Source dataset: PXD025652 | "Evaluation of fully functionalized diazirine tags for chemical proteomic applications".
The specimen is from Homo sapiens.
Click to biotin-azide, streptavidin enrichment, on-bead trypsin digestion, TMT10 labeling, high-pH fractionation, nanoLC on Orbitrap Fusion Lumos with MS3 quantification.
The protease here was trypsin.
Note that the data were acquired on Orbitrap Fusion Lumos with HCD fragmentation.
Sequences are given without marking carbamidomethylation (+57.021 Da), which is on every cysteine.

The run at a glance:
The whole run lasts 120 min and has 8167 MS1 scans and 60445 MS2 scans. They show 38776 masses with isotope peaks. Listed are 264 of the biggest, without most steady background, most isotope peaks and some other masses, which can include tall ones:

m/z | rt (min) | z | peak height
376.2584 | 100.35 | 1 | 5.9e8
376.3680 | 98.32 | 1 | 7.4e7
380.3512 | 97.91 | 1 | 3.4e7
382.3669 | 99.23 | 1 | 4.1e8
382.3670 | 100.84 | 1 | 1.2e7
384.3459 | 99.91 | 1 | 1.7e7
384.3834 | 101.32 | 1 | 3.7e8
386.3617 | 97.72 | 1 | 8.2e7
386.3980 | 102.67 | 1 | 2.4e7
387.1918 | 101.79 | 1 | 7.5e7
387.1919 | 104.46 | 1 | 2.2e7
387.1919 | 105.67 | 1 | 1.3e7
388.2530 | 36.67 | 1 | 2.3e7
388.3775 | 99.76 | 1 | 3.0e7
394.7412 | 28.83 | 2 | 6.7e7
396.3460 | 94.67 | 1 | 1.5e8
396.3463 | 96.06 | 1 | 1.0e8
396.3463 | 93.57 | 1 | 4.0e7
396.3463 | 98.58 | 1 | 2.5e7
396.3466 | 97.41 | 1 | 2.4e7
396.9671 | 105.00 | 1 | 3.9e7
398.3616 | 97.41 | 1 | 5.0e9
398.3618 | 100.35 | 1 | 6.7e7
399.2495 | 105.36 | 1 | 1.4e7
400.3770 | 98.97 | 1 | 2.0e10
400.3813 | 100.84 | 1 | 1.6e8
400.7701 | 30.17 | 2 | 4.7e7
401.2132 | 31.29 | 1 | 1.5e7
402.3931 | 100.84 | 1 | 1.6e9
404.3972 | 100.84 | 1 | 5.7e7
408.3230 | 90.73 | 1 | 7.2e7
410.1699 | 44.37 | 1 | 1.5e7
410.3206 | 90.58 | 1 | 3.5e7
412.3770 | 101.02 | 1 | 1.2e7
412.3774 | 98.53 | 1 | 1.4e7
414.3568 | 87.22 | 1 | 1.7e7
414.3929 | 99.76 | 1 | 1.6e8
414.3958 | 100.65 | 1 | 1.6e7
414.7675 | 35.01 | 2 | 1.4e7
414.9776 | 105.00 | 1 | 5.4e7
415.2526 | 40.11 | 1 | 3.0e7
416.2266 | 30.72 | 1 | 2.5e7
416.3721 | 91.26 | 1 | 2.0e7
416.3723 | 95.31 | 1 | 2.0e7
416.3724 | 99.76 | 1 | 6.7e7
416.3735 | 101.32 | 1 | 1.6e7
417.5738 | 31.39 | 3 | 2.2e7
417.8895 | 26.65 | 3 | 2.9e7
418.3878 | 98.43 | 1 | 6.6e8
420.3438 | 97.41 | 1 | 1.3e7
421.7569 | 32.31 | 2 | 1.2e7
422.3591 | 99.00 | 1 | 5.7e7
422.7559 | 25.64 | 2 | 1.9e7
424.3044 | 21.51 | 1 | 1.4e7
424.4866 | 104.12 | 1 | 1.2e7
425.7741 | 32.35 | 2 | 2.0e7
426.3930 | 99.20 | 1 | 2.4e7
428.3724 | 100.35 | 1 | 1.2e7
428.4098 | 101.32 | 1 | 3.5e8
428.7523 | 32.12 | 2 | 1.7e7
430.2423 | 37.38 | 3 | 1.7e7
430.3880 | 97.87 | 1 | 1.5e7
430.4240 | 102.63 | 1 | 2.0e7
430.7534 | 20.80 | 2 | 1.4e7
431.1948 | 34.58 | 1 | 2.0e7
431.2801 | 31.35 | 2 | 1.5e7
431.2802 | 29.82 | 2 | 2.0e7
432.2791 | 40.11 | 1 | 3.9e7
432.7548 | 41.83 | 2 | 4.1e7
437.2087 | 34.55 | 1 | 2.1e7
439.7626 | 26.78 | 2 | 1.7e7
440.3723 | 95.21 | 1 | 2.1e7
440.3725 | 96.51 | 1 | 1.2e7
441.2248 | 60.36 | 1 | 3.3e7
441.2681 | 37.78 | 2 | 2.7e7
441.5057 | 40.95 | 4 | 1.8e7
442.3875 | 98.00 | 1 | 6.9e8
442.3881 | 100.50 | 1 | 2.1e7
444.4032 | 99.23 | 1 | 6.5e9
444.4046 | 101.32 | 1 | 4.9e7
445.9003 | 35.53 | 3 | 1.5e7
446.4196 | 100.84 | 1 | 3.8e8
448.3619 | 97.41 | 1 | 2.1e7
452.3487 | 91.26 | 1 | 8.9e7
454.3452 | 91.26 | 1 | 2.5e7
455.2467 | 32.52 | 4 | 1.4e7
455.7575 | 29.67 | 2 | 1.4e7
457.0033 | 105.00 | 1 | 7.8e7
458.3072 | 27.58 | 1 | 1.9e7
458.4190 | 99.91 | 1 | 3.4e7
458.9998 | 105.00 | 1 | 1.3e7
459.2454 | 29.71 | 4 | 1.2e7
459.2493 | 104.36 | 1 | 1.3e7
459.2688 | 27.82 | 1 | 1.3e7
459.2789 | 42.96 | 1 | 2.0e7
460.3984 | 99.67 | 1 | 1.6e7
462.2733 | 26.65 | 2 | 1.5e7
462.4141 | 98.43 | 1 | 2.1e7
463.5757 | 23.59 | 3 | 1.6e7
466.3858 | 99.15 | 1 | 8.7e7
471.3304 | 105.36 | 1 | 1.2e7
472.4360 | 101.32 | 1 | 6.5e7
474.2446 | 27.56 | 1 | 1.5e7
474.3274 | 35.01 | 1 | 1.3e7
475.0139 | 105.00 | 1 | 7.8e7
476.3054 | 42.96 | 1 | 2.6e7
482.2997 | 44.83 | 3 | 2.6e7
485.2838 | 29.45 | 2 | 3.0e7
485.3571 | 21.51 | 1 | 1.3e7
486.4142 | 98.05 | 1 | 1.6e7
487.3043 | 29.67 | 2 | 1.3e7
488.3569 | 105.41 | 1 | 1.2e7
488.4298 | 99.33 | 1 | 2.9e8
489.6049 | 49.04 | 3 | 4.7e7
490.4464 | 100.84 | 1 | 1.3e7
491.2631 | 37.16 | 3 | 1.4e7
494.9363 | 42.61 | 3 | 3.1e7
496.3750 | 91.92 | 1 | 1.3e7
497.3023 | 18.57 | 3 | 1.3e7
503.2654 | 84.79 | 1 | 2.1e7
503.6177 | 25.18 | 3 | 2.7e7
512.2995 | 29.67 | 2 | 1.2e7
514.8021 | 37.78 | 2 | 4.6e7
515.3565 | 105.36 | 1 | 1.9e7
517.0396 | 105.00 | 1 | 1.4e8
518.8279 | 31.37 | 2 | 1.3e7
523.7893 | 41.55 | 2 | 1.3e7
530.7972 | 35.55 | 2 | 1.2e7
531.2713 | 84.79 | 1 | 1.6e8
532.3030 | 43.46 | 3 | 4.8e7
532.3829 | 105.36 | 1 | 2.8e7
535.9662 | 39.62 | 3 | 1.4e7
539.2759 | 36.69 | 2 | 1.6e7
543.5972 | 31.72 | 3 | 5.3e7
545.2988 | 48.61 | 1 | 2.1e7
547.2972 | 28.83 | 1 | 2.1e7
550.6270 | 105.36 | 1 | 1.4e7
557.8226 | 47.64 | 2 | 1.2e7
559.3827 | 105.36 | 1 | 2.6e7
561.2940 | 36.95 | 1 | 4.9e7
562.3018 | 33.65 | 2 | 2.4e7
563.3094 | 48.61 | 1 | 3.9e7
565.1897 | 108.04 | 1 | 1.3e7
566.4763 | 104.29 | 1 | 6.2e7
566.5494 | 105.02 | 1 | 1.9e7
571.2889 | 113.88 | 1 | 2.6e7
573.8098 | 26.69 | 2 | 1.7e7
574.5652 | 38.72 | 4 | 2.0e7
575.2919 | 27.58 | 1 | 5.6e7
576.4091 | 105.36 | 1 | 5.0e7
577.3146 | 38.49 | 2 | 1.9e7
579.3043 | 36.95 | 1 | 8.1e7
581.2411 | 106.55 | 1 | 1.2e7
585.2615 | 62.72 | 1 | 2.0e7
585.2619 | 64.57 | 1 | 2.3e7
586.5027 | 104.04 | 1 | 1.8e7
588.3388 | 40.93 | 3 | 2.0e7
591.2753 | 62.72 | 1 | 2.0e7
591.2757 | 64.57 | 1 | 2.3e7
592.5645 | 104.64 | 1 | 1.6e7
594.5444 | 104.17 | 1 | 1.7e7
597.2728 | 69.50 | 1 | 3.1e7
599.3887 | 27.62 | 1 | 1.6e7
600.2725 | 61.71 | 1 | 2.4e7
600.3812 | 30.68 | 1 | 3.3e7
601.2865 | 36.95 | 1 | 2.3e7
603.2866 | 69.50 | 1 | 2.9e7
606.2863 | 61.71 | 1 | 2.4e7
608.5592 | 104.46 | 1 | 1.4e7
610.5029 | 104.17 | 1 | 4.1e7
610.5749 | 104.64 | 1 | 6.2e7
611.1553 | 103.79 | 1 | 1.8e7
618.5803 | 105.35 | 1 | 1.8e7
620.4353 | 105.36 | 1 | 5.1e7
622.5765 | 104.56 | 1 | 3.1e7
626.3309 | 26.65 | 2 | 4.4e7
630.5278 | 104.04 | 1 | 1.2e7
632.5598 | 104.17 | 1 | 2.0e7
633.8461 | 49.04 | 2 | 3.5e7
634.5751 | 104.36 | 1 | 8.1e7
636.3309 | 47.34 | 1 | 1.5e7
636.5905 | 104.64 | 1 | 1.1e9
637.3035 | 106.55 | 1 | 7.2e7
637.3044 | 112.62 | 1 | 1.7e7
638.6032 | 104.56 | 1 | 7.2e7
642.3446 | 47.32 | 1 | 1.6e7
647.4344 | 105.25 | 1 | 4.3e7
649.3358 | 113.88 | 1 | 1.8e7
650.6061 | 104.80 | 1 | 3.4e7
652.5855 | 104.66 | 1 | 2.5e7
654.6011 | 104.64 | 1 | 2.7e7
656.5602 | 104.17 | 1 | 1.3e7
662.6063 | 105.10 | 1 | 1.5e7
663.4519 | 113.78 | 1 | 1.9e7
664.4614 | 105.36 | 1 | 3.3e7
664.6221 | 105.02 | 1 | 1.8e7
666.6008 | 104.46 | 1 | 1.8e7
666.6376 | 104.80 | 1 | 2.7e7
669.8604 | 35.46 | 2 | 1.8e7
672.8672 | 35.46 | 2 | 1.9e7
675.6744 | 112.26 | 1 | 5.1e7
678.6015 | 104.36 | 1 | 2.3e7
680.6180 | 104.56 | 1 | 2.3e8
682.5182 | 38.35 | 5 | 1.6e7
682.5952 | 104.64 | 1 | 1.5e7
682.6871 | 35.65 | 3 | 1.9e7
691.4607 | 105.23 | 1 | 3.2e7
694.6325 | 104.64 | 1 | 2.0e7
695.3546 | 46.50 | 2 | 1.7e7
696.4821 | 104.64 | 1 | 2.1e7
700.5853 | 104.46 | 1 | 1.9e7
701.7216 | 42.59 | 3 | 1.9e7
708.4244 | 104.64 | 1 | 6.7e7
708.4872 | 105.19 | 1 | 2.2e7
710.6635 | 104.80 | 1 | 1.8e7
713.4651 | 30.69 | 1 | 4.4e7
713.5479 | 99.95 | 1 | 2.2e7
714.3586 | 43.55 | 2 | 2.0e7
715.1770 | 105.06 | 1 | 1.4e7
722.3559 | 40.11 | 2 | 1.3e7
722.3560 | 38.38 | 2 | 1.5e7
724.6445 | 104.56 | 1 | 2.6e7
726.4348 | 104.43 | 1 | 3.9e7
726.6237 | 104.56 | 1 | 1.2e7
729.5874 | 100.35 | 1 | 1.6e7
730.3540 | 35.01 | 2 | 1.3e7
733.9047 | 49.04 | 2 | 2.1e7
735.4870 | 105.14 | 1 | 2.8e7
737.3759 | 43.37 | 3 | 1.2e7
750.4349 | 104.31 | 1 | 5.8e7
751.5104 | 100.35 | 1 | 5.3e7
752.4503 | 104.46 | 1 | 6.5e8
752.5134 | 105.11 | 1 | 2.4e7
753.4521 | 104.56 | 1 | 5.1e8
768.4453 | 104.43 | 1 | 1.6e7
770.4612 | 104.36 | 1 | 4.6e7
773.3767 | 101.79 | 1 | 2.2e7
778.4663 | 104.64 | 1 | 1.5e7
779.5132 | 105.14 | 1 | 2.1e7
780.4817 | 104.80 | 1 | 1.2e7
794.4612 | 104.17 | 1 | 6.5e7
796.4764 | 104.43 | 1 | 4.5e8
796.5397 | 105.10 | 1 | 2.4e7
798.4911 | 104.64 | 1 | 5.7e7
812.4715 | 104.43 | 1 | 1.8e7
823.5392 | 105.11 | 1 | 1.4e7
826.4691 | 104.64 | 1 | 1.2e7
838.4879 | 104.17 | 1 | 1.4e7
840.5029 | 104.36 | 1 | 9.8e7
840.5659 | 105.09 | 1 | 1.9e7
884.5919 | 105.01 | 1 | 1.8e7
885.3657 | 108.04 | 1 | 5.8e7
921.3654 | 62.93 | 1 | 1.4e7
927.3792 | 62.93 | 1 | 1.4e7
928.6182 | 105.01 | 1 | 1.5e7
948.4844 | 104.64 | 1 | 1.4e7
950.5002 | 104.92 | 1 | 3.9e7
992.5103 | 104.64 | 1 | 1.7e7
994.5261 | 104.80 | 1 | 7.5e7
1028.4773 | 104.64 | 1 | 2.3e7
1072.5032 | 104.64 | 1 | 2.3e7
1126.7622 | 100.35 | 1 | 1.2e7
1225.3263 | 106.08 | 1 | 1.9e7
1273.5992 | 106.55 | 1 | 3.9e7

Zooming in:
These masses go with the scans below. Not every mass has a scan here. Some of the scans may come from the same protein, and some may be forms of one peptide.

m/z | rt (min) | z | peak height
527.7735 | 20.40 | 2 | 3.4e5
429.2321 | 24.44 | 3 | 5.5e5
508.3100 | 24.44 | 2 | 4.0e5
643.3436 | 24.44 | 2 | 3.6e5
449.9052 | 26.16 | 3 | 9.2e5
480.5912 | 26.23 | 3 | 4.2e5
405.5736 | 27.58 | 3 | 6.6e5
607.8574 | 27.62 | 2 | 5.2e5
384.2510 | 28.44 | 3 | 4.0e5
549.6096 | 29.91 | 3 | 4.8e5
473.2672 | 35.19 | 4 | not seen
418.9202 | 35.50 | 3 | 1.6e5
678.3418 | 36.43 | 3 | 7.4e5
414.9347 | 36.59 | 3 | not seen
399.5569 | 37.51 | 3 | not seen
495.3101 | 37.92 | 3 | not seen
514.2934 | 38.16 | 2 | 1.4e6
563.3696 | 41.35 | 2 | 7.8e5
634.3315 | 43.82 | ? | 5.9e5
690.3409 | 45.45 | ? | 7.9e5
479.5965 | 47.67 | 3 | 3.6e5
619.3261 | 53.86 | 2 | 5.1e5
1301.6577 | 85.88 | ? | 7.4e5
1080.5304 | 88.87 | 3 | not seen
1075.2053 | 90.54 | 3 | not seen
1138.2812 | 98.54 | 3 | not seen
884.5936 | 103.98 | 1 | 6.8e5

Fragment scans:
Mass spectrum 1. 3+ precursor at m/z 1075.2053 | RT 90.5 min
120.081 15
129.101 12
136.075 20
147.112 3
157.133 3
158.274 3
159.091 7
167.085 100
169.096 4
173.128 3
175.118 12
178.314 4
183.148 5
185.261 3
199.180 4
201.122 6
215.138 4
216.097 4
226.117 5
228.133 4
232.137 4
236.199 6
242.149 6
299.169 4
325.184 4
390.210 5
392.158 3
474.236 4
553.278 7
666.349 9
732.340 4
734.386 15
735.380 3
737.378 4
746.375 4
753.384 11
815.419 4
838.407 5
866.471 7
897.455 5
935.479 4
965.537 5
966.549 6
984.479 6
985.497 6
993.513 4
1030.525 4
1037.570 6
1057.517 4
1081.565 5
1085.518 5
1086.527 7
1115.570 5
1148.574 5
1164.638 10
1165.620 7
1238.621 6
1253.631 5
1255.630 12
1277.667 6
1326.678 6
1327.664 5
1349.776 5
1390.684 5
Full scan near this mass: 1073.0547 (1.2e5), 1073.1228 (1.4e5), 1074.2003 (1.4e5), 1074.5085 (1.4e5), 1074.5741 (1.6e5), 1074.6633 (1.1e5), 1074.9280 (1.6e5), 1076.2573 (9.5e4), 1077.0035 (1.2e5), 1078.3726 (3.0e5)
Top hit: MTQIMFEAFNTPAMYVAIQAVLSLYASGR [very likely, 90%]
Source protein: Beta-actin-like protein 2 (ACTBL2, Q562R1)
Fragment matches:
- 136.075: Imm-Y
- 120.081: Imm-F
- 175.118: y1
- 753.384: y7
- 1164.638: y11
- 666.349: y6
- 866.471: y8
- 553.278: y5
- 966.549: y9+i
- 390.210: y4
- 965.537: y9
- 474.236: b4
- 299.169: internal QAV
- 216.097: internal ASG
- 232.137: y2
- 735.380: y7-H2O

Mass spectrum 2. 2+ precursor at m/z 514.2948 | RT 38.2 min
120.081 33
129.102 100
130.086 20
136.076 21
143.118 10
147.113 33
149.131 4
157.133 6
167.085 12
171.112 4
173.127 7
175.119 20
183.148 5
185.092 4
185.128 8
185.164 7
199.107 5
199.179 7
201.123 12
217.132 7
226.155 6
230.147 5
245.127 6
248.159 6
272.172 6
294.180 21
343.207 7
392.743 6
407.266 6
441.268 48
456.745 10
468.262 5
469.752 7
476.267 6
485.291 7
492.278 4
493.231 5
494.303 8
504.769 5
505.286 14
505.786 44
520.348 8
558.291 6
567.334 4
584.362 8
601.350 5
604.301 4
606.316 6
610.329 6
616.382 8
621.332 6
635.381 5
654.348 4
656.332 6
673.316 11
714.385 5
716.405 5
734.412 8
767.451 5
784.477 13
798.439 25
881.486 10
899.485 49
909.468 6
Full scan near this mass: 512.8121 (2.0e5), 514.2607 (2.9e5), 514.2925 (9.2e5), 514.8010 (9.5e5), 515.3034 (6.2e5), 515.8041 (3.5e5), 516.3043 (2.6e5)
Top hit: KTYDLLFK [near certain, 99%]
Source protein: Ras-related protein Rab-10 (RAB10, P61026)
Fragment matches:
- 129.102: y1-H2O
- 899.485: y7
- 505.786: prec-NH3²⁺
- 120.081: Imm-F
- 147.113: y1
- 798.439: y6
- 294.180: y2
- 136.076: Imm-Y
- 130.086: y1-NH3
- 505.286: prec-H2O²⁺
- 881.486: b7
- 520.348: y4
- 734.412: b6
- 621.332: b5
- 407.266: y3
- 635.381: y5
- 493.231: internal TYDL
- 716.405: b6-H2O
- 230.147: b2
- 604.301: b5-NH3

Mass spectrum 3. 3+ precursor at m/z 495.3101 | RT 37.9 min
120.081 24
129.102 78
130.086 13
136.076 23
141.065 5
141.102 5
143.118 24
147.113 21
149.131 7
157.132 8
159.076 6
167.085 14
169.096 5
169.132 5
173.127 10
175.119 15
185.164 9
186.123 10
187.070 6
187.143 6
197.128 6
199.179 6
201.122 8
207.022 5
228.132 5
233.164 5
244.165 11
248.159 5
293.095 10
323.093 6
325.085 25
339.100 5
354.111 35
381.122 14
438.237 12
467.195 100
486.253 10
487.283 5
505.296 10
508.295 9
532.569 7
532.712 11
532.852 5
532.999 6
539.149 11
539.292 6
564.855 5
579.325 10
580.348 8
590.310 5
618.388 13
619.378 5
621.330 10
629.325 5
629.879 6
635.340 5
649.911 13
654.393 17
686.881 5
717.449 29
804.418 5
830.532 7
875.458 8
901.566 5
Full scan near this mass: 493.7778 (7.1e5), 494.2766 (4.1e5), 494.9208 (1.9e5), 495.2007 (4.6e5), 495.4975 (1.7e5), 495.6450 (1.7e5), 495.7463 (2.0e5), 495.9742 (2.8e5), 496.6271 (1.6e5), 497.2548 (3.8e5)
Top hit: GKGLLNAIVIKETK [near certain, 99%]
Source protein: Ornithine aminotransferase, mitochondrial (OAT, P04181)
Fragment matches:
- 129.102: y1-H2O
- 717.449: y6
- 147.113: y1
- 654.393: b7
- 130.086: y1-NH3
- 649.911: y12²⁺
- 618.388: y5
- 186.123: b2
- 505.296: y4
- 830.532: y7
- 248.159: y2
- 564.855: y10²⁺
- 487.283: y4-H2O
- 169.096: b2-NH3
- 901.566: y8

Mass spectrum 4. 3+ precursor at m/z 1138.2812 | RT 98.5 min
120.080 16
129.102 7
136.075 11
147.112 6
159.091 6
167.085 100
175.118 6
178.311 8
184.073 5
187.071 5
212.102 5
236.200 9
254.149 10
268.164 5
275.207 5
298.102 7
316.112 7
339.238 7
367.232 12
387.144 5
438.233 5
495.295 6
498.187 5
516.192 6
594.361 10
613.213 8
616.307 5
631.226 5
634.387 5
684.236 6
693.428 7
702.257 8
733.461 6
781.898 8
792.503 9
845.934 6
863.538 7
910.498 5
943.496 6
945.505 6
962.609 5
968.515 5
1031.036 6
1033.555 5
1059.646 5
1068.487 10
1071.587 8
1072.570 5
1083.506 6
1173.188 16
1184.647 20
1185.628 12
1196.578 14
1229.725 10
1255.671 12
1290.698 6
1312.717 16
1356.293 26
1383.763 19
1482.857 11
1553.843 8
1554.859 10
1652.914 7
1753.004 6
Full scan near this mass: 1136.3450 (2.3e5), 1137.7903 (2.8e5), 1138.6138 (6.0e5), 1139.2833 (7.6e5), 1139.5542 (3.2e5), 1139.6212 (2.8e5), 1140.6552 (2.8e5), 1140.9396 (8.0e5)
Top hit: EGEEADAPGVIPGIVGAVVVAVAGAISSFIAYQKK [very likely, 90%]
Source protein: CD99 antigen (CD99, P14209)
Fragment matches:
- 1356.293: y28²⁺
- 1184.647: y10
- 1383.763: y13
- 1173.188: y24²⁺
- 1312.717: y12
- 120.080: Imm-F
- 367.232: internal PGVI
- 1482.857: y14
- 136.075: Imm-Y
- 1068.487: b11
- 254.149: internal PGV
- 1229.725: y25²⁺
- 1554.859: y15+i
- 1553.843: y15
- 1071.587: y9
- 613.213: b6-H2O
- 702.257: b7
- 298.102: b3-H2O
- 1652.914: y16
- 316.112: b3
- 129.102: y1-H2O
- 684.236: b7-H2O
- 495.295: internal PGIVGA
- 147.112: y1
- 516.192: b5
- 631.226: b6
- 187.071: b2
- 268.164: internal IPG
- 498.187: b5-H2O
- 275.207: y2

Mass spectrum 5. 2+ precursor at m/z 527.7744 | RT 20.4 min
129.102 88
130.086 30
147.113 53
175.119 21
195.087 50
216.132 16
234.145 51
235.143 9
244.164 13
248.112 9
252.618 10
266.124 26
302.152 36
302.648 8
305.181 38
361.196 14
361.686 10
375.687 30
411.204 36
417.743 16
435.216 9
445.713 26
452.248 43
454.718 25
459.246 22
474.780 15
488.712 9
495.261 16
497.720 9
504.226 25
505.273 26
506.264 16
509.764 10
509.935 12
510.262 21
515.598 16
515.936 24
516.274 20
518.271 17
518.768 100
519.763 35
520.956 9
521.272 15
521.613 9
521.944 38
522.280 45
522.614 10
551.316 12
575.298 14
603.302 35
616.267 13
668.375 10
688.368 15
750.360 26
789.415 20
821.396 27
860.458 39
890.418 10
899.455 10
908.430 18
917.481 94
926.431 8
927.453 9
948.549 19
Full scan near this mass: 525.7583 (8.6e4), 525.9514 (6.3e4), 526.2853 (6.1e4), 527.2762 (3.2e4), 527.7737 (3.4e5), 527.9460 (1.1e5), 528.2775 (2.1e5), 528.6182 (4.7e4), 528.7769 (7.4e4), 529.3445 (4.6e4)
Top hit: HGATHVFASK [near certain, 99%]
Source protein: SWI/SNF-related matrix-associated actin-dependent regulator of chromatin subfamily A member 5 (SMARCA5, O60264) (or a close relative)
Fragment matches:
- 518.768: prec-H2O²⁺
- 917.481: y9
- 129.102: y1-H2O
- 147.113: y1
- 234.145: y2
- 195.087: b2
- 452.248: y4
- 860.458: y8
- 305.181: y3
- 302.152: b6²⁺
- 411.204: b8²⁺
- 603.302: b6
- 130.086: y1-NH3
- 375.687: b7²⁺
- 821.396: b8
- 750.360: b7
- 445.713: b9-H2O²⁺
- 266.124: b3
- 504.226: b5
- 454.718: b9²⁺
- 459.246: y9²⁺
- 789.415: y7
- 908.430: b9
- 216.132: y2-H2O
- 688.368: y6
- 575.298: a6
- 551.316: y5
- 252.618: b5²⁺
- 890.418: b9-H2O
- 248.112: b3-H2O
- 435.216: y4-NH3

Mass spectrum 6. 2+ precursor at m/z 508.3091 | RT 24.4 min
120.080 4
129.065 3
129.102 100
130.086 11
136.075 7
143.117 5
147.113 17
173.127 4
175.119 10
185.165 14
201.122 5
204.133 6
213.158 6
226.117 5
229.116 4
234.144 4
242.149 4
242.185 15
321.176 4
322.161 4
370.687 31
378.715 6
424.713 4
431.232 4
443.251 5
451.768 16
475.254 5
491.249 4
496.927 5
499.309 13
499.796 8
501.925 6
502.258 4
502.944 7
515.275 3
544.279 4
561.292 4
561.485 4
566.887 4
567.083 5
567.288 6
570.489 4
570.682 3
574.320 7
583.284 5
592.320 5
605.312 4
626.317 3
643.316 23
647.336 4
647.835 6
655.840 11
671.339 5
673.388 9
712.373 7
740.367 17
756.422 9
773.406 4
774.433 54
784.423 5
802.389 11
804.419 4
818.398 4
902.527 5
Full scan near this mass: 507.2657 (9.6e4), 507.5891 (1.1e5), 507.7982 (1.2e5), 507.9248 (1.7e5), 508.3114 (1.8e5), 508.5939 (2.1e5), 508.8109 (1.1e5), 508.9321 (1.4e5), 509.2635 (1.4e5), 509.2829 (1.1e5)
Top hit: IKTVELQGK [near certain, 99%]
Source protein: Ras-related protein Rab-10 (RAB10, P61026)
Fragment matches:
- 129.102: y1-H2O
- 774.433: y7
- 147.113: y1
- 451.768: y8²⁺
- 242.185: b2
- 499.309: prec-H2O²⁺
- 130.086: y1-NH3
- 673.388: y6
- 756.422: y7-H2O
- 499.796: prec-NH3²⁺
- 574.320: y5
- 204.133: y2
- 378.715: y7-H2O²⁺
- 443.251: y8-NH3²⁺
- 902.527: y8

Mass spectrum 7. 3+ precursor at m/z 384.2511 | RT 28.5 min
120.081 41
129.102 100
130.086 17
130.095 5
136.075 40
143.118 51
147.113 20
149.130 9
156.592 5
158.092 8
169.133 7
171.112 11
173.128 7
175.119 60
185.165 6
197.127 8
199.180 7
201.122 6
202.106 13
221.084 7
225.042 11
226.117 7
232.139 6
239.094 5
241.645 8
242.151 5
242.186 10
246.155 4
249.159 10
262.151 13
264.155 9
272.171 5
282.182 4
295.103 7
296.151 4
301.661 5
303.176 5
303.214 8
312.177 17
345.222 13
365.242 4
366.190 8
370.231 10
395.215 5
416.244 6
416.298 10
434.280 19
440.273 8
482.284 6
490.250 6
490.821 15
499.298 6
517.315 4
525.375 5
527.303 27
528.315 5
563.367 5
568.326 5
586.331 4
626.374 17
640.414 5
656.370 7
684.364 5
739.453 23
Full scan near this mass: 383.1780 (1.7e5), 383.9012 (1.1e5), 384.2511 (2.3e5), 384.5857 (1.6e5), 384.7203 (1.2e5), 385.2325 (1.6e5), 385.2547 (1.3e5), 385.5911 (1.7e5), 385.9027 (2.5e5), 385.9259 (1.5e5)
Top hit: GLIKLVSKHR [near certain, 99%]
Source protein: Small ribosomal subunit protein eS25 (RPS25, P62851)
Fragment matches:
- 175.119: y1
- 143.118: a2
- 527.303: y4
- 739.453: y6
- 434.280: y7²⁺
- 626.374: y5
- 312.177: y2
- 490.821: y8²⁺
- 171.112: b2
- 370.231: y6²⁺
- 264.155: y4²⁺
- 158.092: y1-NH3
- 440.273: y3
- 156.592: y2²⁺
- 525.375: b5
- 365.242: y9³⁺

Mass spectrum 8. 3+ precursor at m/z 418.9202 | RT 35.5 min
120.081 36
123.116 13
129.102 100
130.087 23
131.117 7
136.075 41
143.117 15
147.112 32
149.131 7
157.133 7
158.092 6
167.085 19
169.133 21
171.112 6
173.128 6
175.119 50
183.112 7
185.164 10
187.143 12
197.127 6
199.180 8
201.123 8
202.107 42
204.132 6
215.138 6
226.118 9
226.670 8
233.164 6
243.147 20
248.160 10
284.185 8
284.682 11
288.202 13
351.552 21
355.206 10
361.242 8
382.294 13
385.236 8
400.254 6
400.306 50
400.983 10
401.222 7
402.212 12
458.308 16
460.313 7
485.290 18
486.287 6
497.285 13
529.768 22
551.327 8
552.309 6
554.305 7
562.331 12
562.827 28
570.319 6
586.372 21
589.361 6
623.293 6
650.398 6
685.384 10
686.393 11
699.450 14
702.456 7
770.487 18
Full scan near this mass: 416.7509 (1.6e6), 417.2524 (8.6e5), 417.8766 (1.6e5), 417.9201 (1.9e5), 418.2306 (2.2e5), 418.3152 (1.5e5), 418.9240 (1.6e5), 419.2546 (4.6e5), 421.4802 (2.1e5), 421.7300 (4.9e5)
Top hit: IQDKAIQAVLR [near certain, 99%]
Source protein: Peroxisomal acyl-coenzyme A oxidase 1 (ACOX1, Q15067)
Fragment matches:
- 175.119: y1
- 562.827: y10-NH3²⁺
- 586.372: y5
- 770.487: y7
- 458.308: y4
- 699.450: y6
- 288.202: y2
- 562.331: y10-H2O²⁺
- 158.092: y1-NH3

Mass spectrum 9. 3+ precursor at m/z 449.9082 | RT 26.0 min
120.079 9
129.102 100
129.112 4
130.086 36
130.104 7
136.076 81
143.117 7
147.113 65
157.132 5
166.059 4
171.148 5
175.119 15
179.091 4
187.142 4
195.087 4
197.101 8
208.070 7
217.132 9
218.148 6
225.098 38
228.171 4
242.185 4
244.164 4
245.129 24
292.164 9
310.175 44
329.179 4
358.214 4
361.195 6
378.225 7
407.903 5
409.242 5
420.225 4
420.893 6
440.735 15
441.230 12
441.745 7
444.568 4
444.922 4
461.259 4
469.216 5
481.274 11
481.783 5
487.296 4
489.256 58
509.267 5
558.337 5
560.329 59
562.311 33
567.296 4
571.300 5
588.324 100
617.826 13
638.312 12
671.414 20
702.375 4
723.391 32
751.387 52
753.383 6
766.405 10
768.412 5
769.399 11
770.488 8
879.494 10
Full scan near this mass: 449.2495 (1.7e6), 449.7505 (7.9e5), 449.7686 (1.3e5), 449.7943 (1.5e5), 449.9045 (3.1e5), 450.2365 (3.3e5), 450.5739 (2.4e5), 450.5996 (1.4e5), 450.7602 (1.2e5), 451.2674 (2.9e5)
Top hit: SHPFIKEYQAK [near certain, 99%]
Source protein: Coatomer subunit epsilon (COPE, O14579)
Fragment matches:
- 129.102: y1-H2O
- 136.076: Imm-Y
- 147.113: y1
- 225.098: b2
- 130.086: y1-NH3
- 562.311: y9²⁺
- 638.312: y5
- 766.405: y6
- 879.494: y7
- 120.079: Imm-F
- 197.101: a2
- 130.104: y1-H2O+i
- 218.148: y2
- 420.893: y10³⁺
- 509.267: y4
- 469.216: b4
- 358.214: internal PFI
- 329.179: y3-NH3
- 420.225: b7²⁺

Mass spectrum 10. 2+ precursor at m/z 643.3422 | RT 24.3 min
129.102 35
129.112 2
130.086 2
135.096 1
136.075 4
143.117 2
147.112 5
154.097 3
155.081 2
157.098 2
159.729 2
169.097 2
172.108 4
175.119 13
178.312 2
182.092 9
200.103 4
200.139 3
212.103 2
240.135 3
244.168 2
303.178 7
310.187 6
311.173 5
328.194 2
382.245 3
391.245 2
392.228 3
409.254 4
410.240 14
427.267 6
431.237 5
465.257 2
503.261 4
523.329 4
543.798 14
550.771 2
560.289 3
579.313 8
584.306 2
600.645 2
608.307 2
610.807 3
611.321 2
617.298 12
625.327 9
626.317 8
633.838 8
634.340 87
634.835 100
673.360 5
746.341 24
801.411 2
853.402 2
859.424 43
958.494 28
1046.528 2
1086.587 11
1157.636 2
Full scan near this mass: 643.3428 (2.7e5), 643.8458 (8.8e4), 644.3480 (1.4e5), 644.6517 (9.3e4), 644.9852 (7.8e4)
Top hit: QAKVLENAEGAR [near certain, 99%]
Source protein: Stress-70 protein, mitochondrial (HSPA9, P38646)
Fragment matches:
- 634.835: prec-NH3²⁺
- 634.340: prec-H2O²⁺
- 859.424: y8
- 958.494: y9
- 746.341: y7
- 410.240: b4-NH3
- 543.798: y10²⁺
- 175.119: y1
- 617.298: y6
- 1086.587: y10
- 182.092: b2-H2O
- 579.313: y11²⁺
- 303.178: y3
- 427.267: b4
- 310.187: b3-H2O
- 311.173: b3-NH3
- 200.103: b2
- 503.261: y5
- 523.329: b5-NH3
- 409.254: b4-H2O
- 172.108: a2
- 392.228: b7²⁺
- 200.139: internal AK
- 129.112: Imm-R
- 1157.636: y11
- 328.194: b3

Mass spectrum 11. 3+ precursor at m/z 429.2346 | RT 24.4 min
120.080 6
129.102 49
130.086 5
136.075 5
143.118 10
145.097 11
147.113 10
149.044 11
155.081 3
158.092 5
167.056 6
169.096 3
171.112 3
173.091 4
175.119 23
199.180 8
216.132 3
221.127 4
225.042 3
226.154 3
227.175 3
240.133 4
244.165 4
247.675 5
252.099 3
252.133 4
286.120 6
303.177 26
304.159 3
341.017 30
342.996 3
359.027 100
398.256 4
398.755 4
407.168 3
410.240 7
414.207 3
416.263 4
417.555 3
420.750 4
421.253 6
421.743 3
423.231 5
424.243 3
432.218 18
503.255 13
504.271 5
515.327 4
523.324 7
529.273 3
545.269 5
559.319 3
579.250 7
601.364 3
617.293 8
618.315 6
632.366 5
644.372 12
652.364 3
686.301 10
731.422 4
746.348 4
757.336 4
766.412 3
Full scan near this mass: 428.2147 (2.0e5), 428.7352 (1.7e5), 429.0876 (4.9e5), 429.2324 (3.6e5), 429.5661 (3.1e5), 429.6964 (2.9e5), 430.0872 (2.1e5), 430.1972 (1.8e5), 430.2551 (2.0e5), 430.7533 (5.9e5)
Same neutral mass as scan 10, in a different charge state and at about the same time. Recurring here: that scan's y1, y3, y5, y6 and y7.
Top hit: QAKVLENAEGAR [near certain, 99%]
Source protein: Stress-70 protein, mitochondrial (HSPA9, P38646)
Fragment matches:
- 303.177: y3
- 175.119: y1
- 432.218: y4
- 503.255: y5
- 617.293: y6
- 410.240: b4-NH3
- 523.324: b5-NH3
- 158.092: y1-NH3
- 423.231: prec-H2O³⁺
- 252.133: y5²⁺
- 746.348: y7
- 414.207: y4-H2O
- 652.364: b6-NH3
- 766.412: b7-NH3

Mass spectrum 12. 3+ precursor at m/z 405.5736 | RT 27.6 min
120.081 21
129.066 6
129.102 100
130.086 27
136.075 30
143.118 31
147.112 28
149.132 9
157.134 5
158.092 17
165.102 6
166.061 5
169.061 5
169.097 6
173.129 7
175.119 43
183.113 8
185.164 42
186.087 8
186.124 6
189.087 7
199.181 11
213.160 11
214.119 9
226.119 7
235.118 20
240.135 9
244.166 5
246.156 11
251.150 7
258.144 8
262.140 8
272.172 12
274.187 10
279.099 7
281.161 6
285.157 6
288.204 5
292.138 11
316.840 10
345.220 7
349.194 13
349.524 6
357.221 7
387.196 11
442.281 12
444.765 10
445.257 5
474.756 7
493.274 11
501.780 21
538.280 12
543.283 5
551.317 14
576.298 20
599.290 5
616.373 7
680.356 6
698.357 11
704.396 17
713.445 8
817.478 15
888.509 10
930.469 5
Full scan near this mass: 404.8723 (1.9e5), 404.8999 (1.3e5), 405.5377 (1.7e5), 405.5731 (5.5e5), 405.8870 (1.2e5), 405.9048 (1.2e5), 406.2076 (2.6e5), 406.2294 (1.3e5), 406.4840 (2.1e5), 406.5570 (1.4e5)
Top hit: IVNALKSQVDK [near certain, 99%]
Source protein: Ornithine aminotransferase, mitochondrial (OAT, P04181)
Fragment matches:
- 129.102: y1-H2O
- 185.164: a2
- 147.112: y1
- 130.086: y1-NH3
- 501.780: y9²⁺
- 576.298: y5
- 704.396: y6
- 817.478: y7
- 551.317: y10²⁺
- 213.160: b2
- 493.274: y9-NH3²⁺
- 888.509: y8
- 444.765: y8²⁺
- 262.140: y2
- 285.157: internal VNA

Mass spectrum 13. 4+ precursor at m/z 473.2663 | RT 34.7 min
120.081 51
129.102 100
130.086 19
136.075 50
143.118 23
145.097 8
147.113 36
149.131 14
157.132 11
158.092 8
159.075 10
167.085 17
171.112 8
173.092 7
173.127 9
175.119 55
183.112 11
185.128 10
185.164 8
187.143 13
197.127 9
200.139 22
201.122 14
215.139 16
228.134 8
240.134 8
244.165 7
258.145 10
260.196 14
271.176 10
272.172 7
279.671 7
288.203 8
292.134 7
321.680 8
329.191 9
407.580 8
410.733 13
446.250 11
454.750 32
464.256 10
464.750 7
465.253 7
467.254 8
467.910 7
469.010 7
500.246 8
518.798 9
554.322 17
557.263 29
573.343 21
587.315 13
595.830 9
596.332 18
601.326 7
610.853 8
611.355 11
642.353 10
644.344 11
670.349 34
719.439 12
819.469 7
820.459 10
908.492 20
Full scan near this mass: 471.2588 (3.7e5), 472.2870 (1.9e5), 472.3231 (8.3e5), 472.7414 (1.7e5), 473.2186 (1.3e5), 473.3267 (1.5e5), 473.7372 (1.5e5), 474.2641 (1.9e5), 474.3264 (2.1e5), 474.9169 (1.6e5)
Top hit: LRDN[Deamidated]GLLAKPTHGDIIR [very likely, 90%]
Source protein: Ornithine aminotransferase, mitochondrial (OAT, P04181)
Fragment matches:
- 175.119: y1
- 670.349: b6
- 454.750: y8²⁺
- 557.263: b5
- 573.343: y5
- 908.492: y8
- 554.322: y10²⁺
- 611.355: y11²⁺+i
- 271.176: y2-NH3
- 642.353: a6
- 518.798: y9²⁺
- 500.246: b4
- 610.853: y11²⁺
- 288.203: y2
- 407.580: y11³⁺
- 158.092: y1-NH3
- 469.010: prec-NH3⁴⁺

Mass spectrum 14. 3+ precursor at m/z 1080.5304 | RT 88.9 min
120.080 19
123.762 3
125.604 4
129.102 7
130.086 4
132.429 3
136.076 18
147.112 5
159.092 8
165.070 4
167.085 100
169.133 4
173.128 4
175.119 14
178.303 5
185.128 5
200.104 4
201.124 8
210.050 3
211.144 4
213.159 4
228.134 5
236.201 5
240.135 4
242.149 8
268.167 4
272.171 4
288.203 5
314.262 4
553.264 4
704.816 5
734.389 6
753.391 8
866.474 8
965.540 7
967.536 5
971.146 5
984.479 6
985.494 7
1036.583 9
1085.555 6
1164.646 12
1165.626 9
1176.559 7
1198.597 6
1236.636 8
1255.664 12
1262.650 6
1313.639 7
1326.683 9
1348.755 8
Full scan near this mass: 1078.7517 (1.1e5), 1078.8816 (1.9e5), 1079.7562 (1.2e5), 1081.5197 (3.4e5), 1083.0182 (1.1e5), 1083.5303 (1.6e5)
Top hit: MTQIM[Oxidation]FEAFNTPAMYVAIQAVLSLYASGR [toss-up, 40%]; alternatively M[Oxidation]TQIMFEAFNTPAMYVAIQAVLSLYASGR [long shot, 35%]; alternatively MTQIMFEAFNTPAM[Oxidation]YVAIQAVLSLYASGR [long shot, 15%]
Same sequence; the site is what is uncertain.
Source protein: Beta-actin-like protein 2 (ACTBL2, Q562R1)
Fragment matches, assuming the first:
- 120.080: Imm-F
- 136.076: Imm-Y
- 175.119: y1
- 1164.646: y11
- 1036.583: y10
- 866.474: y8
- 1236.636: y23²⁺
- 753.391: y7
- 1348.755: y13
- 965.540: y9
- 553.264: y5

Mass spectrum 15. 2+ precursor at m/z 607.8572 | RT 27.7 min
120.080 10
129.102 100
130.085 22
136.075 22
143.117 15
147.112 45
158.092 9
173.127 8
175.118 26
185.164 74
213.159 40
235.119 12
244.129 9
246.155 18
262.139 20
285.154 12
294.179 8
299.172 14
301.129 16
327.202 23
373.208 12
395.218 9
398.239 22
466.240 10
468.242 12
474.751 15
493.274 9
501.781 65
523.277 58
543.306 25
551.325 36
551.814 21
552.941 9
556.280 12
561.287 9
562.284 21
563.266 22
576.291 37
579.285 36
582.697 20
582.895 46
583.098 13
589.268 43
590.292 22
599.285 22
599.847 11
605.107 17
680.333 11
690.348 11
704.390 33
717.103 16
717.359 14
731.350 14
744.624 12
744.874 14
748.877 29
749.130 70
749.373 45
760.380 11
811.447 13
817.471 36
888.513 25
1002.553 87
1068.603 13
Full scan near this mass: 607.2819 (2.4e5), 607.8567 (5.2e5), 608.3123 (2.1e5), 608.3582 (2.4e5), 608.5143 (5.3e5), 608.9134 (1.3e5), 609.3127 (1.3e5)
Same neutral mass as scan 12, in a different charge state and at about the same time. Shared peaks include scan 12's b2, y1, y2, y5, y6, y7, y8 and y9²⁺.
Top hit: IVNALKSQVDK [near certain, 99%]
Source protein: Ornithine aminotransferase, mitochondrial (OAT, P04181)
Fragment matches:
- 129.102: y1-H2O
- 1002.553: y9
- 185.164: a2
- 501.781: y9²⁺
- 147.112: y1
- 213.159: b2
- 576.291: y5
- 817.471: y7
- 704.390: y6
- 888.513: y8
- 327.202: b3
- 398.239: b4
- 130.085: y1-NH3
- 262.139: y2
- 299.172: internal NAL
- 1068.603: b10
- 285.154: internal VNA
- 244.129: y2-H2O

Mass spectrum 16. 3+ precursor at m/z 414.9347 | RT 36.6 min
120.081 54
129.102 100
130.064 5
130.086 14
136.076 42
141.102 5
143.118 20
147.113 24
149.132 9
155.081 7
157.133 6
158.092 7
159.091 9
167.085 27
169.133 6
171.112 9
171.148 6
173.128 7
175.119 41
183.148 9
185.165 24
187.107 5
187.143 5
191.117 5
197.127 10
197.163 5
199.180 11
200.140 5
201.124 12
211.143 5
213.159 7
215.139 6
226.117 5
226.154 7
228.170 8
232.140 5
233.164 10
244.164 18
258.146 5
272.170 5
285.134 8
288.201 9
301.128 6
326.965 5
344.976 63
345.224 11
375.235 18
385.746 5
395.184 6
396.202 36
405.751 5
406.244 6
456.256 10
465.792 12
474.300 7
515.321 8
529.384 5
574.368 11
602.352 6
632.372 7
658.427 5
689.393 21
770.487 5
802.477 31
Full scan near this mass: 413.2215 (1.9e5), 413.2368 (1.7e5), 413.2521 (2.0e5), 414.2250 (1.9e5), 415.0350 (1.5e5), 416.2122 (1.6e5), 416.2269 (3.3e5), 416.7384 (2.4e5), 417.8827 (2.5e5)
Top hit: IVVKLGSAVVTR isolated at M+1 [near certain, 99%]
Source protein: Delta-1-pyrroline-5-carboxylate synthase (ALDH18A1, P54886)
Fragment matches:
- 175.119: y1
- 802.477: y8
- 185.165: a2
- 689.393: y7
- 375.235: y3
- 465.792: y9²⁺
- 515.321: y10²⁺
- 632.372: y6
- 158.092: y1-NH3
- 213.159: b2
- 474.300: y4
- 258.146: internal LGS

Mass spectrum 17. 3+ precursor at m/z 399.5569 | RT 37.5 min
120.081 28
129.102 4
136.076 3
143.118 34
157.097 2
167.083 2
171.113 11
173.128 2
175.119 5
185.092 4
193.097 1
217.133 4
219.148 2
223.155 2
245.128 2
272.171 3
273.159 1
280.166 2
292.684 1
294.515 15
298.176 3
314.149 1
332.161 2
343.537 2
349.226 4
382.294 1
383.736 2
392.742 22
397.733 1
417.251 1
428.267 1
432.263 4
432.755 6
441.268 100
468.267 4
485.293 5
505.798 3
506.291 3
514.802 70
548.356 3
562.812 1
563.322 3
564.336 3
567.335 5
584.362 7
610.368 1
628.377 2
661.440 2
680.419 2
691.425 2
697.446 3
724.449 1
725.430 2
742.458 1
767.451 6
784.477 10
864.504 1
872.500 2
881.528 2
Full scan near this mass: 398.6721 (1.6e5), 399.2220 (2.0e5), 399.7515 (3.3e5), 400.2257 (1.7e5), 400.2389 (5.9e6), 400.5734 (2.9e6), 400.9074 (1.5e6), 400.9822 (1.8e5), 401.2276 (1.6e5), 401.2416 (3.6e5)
Top hit: LSDPPKAEAIR [long shot, 30%]; alternatively anything else [likely, 70%]
Source protein: N-lysine methyltransferase SMYD2 (SMYD2, Q9NRG4), if the peptide is right
Fragment matches:
- 441.268: y8²⁺
- 392.742: y7²⁺
- 294.515: y8³⁺
- 784.477: y7
- 767.451: y7-NH3
- 432.755: y8-NH3²⁺
- 175.119: y1
- 432.263: y8-H2O²⁺
- 280.166: y5²⁺
- 881.528: y8
- 383.736: y7-H2O²⁺
- 173.128: a2
- 864.504: y8-NH3

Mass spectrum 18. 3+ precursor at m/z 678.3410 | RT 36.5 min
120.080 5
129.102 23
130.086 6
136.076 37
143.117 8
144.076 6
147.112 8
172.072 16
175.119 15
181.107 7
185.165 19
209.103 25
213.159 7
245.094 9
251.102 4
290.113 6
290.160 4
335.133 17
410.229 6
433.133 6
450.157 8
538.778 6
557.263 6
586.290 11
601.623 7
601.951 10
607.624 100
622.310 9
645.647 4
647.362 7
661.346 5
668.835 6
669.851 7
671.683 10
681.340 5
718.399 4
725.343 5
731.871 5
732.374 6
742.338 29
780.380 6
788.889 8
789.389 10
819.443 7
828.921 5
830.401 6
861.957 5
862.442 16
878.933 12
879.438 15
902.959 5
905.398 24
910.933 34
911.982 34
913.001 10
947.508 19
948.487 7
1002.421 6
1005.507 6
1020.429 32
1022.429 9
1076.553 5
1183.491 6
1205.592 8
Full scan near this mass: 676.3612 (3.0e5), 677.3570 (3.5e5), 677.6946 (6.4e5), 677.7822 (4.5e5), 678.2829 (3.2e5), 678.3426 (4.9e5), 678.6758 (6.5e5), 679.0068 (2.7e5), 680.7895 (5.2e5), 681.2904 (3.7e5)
Top hit: VLPM[Oxidation]NTGVEAGETACKLAR [near certain, 99%]
Source protein: Ornithine aminotransferase, mitochondrial (OAT, P04181)
Fragment matches:
- 607.624: y17³⁺
- 910.933: y17²⁺
- 185.165: a2
- 879.438: y17-CH4SO²⁺+i
- 175.119: y1
- 878.933: y17-CH4SO²⁺
- 789.389: y15²⁺+i
- 1205.592: y11
- 788.889: y15²⁺
- 213.159: b2
- 819.443: y7
- 948.487: y8
- 647.362: y5
- 1005.507: y9
- 732.374: y14²⁺+i
- 538.778: y10²⁺
- 410.229: y7²⁺
- 780.380: y15-NH3²⁺
- 681.340: y13²⁺
- 1076.553: y10
- 731.871: y14²⁺
- 718.399: y6

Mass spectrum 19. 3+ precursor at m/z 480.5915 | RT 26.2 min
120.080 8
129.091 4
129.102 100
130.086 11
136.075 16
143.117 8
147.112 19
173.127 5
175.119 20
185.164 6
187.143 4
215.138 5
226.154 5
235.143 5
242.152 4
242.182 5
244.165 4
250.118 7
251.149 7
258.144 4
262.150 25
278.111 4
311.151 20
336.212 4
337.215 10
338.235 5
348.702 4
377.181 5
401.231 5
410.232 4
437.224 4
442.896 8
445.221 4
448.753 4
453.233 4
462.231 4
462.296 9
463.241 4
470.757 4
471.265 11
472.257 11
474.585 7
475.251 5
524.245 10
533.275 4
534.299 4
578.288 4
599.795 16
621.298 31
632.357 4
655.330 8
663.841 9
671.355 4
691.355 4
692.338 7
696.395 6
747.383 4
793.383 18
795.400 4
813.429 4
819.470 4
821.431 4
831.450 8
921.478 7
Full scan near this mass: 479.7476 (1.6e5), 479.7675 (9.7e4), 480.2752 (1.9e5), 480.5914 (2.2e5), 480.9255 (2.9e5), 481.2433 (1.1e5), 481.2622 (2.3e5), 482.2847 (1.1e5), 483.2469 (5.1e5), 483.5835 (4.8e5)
Top hit: IKNYKTAPFDSR [near certain, 99%]
Source protein: Cytochrome c oxidase subunit 6B1 (COX6B1, P14854)
Fragment matches:
- 621.298: y5
- 262.150: y2
- 311.151: y5²⁺
- 175.119: y1
- 793.383: y7
- 136.075: Imm-Y
- 599.795: y10²⁺
- 524.245: y4
- 663.841: y11²⁺
- 120.080: Imm-F
- 655.330: y11-NH3²⁺
- 442.896: y11³⁺
- 692.338: y6
- 250.118: internal NY-CO
- 921.478: y8
- 474.585: prec-H2O³⁺
- 401.231: b7-H2O²⁺
- 377.181: y3
- 242.182: b2
- 819.470: b7
- 534.299: internal KNYK
- 278.111: internal NY

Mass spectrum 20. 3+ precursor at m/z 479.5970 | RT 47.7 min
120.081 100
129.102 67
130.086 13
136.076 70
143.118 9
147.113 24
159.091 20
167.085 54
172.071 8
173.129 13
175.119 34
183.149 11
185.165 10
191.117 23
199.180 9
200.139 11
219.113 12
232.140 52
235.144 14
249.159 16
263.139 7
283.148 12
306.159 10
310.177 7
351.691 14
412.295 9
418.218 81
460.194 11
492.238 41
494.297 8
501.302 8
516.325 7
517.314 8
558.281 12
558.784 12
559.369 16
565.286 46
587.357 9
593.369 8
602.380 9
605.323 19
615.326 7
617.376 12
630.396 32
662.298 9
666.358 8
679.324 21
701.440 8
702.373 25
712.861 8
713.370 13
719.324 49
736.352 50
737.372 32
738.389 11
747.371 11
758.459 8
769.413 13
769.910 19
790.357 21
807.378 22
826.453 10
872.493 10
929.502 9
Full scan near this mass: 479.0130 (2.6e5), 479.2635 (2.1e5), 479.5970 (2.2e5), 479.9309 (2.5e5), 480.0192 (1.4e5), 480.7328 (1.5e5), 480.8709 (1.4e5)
Top hit: AKIVFAAGNFWGR [near certain, 99%]
Source protein: Ornithine aminotransferase, mitochondrial (OAT, P04181)
Fragment matches:
- 120.081: Imm-F
- 418.218: y3
- 232.140: y2
- 736.352: y6
- 719.324: y6-NH3
- 565.286: y4
- 175.119: y1
- 630.396: b6
- 807.378: y7
- 790.357: y7-NH3
- 679.324: y5
- 159.091: Imm-W
- 283.148: y4²⁺
- 200.139: b2
- 872.493: b9
- 412.295: b4
- 662.298: y5-NH3
- 758.459: b8
- 701.440: b7
- 172.071: internal GN
Likely also present: AFYKGVAPLWMR/3 at m/z 480.26, with b2 219.113, y2 306.159, y3 492.238, y4 605.323, b6 666.358, y5 702.373, y8 929.502

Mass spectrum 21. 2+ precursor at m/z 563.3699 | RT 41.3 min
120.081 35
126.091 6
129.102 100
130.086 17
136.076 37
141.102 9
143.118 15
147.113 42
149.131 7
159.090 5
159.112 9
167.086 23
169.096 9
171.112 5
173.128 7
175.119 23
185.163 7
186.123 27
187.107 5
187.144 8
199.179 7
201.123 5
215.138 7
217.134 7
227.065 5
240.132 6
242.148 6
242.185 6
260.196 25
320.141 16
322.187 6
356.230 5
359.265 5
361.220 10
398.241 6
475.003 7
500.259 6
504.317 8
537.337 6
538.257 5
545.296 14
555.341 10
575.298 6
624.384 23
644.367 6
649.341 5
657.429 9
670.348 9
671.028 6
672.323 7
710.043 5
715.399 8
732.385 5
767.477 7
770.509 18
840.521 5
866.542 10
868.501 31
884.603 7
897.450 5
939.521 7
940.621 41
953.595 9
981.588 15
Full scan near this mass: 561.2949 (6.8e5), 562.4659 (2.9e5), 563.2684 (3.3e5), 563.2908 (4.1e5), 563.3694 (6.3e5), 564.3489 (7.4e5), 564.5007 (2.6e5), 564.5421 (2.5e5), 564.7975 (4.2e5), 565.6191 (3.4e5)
Against scan 3, the neutral mass is about 358.18 Da lighter. Shared peaks include scan 3's b2 and y1. Moved by the same mass: scan 3's y6 to 359.265 (y3 here).
Top hit: GKGLLNAIVIK [near certain, 99%]
Source protein: Ornithine aminotransferase, mitochondrial (OAT, P04181)
Fragment matches:
- 129.102: y1-H2O
- 147.113: y1
- 940.621: y9
- 186.123: b2
- 260.196: y2
- 770.509: y7
- 130.086: y1-NH3
- 866.542: b9
- 169.096: b2-NH3
- 657.429: y6
- 767.477: b8
- 398.241: internal GLLN
- 242.185: y2-H2O
- 356.230: b4
- 359.265: y3

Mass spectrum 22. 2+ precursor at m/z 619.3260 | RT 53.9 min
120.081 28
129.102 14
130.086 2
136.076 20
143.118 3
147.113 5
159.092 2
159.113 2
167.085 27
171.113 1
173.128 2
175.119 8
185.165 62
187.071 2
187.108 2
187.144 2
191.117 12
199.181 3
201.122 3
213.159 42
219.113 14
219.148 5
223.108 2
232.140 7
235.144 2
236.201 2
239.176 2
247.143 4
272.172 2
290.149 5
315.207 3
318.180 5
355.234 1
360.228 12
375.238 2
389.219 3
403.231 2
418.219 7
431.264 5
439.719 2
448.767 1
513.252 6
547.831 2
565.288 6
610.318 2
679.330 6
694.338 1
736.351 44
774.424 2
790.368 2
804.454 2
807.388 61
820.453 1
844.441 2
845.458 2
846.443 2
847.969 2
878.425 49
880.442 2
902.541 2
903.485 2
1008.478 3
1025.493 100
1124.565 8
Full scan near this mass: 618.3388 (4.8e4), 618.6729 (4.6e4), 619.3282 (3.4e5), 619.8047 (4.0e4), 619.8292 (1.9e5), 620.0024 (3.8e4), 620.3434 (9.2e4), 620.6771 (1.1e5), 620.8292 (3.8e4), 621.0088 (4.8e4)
Relative to scan 20, this peptide measures about 199.13 Da lighter. Shared peaks include that scan's y1, y2, y3, y4, y5, y6 and y7. Shifted by that mass: scan 20's b4 to 213.159 (b2 here), b6 to 431.264 (b4 here).
Top hit: IVFAAGNFWGR [near certain, 99%]
Source protein: Ornithine aminotransferase, mitochondrial (OAT, P04181)
Fragment matches:
- 1025.493: y9
- 185.165: a2
- 807.388: y7
- 878.425: y8
- 736.351: y6
- 213.159: b2
- 120.081: Imm-F
- 219.113: internal FA
- 191.117: internal FA-CO
- 360.228: b3
- 175.119: y1
- 1124.565: y10
- 232.140: y2
- 418.219: y3
- 565.288: y4
- 679.330: y5
- 513.252: y9²⁺
- 431.264: b4
- 318.180: internal VFA
- 219.148: internal VF-CO
- 290.149: internal FAA
- 247.143: internal VF
- 389.219: internal VFAA
- 610.318: prec-H2O²⁺
- 159.092: Imm-W
- 790.368: y7-NH3
- 439.719: y8²⁺

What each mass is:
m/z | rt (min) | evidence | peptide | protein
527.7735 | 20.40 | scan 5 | HGATHVFASK | SMARCA5 (or a close relative)
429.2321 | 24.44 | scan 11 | QAKVLENAEGAR | HSPA9
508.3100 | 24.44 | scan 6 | IKTVELQGK | RAB10
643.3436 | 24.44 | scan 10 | QAKVLENAEGAR | HSPA9
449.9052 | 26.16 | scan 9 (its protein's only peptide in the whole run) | SHPFIKEYQAK | COPE (rests on one peptide)
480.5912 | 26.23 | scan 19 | IKNYKTAPFDSR | COX6B1
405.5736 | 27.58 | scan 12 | IVNALKSQVDK | OAT
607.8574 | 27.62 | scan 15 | IVNALKSQVDK | OAT
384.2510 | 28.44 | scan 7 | GLIKLVSKHR | RPS25
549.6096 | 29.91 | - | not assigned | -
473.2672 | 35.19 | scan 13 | LRDN[Deamidated]GLLAKPTHGDIIR | OAT
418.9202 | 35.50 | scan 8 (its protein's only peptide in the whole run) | IQDKAIQAVLR | ACOX1 (rests on one peptide)
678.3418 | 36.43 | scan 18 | VLPM[Oxidation]NTGVEAGETACKLAR | OAT
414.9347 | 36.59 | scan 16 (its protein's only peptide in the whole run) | IVVKLGSAVVTR isolated at M+1 | ALDH18A1 (rests on one peptide)
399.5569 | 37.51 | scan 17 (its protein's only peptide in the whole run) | LSDPPKAEAIR (only a guess) | SMYD2, if the peptide is right (rests on one peptide)
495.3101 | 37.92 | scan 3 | GKGLLNAIVIKETK | OAT
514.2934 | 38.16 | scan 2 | KTYDLLFK | RAB10
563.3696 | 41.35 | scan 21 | GKGLLNAIVIK | OAT
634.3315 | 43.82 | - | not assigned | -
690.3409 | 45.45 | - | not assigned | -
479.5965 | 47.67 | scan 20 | AKIVFAAGNFWGR | OAT
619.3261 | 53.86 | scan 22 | IVFAAGNFWGR | OAT
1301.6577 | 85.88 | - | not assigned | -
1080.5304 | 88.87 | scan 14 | MTQIM[Oxidation]FEAFNTPAMYVAIQAVLSLYASGR (site uncertain) | ACTBL2
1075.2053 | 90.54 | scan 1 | MTQIMFEAFNTPAMYVAIQAVLSLYASGR | ACTBL2
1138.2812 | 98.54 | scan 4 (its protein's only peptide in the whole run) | EGEEADAPGVIPGIVGAVVVAVAGAISSFIAYQKK | CD99 (rests on one peptide)
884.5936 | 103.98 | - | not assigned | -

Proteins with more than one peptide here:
- Scans 2 and 6: 2 peptides of Ras-related protein Rab-10 (RAB10, P61026). These scans cover residues 4-11 and 48-56 of its 200 residues.
- Scans 3, 12, 13, 15, 18, 20, 21 and 22: 7 peptides of Ornithine aminotransferase, mitochondrial (OAT, P04181). These scans cover residues 97-107, 136-154, 168-180, 373-386 and 397-413 of its 439 residues.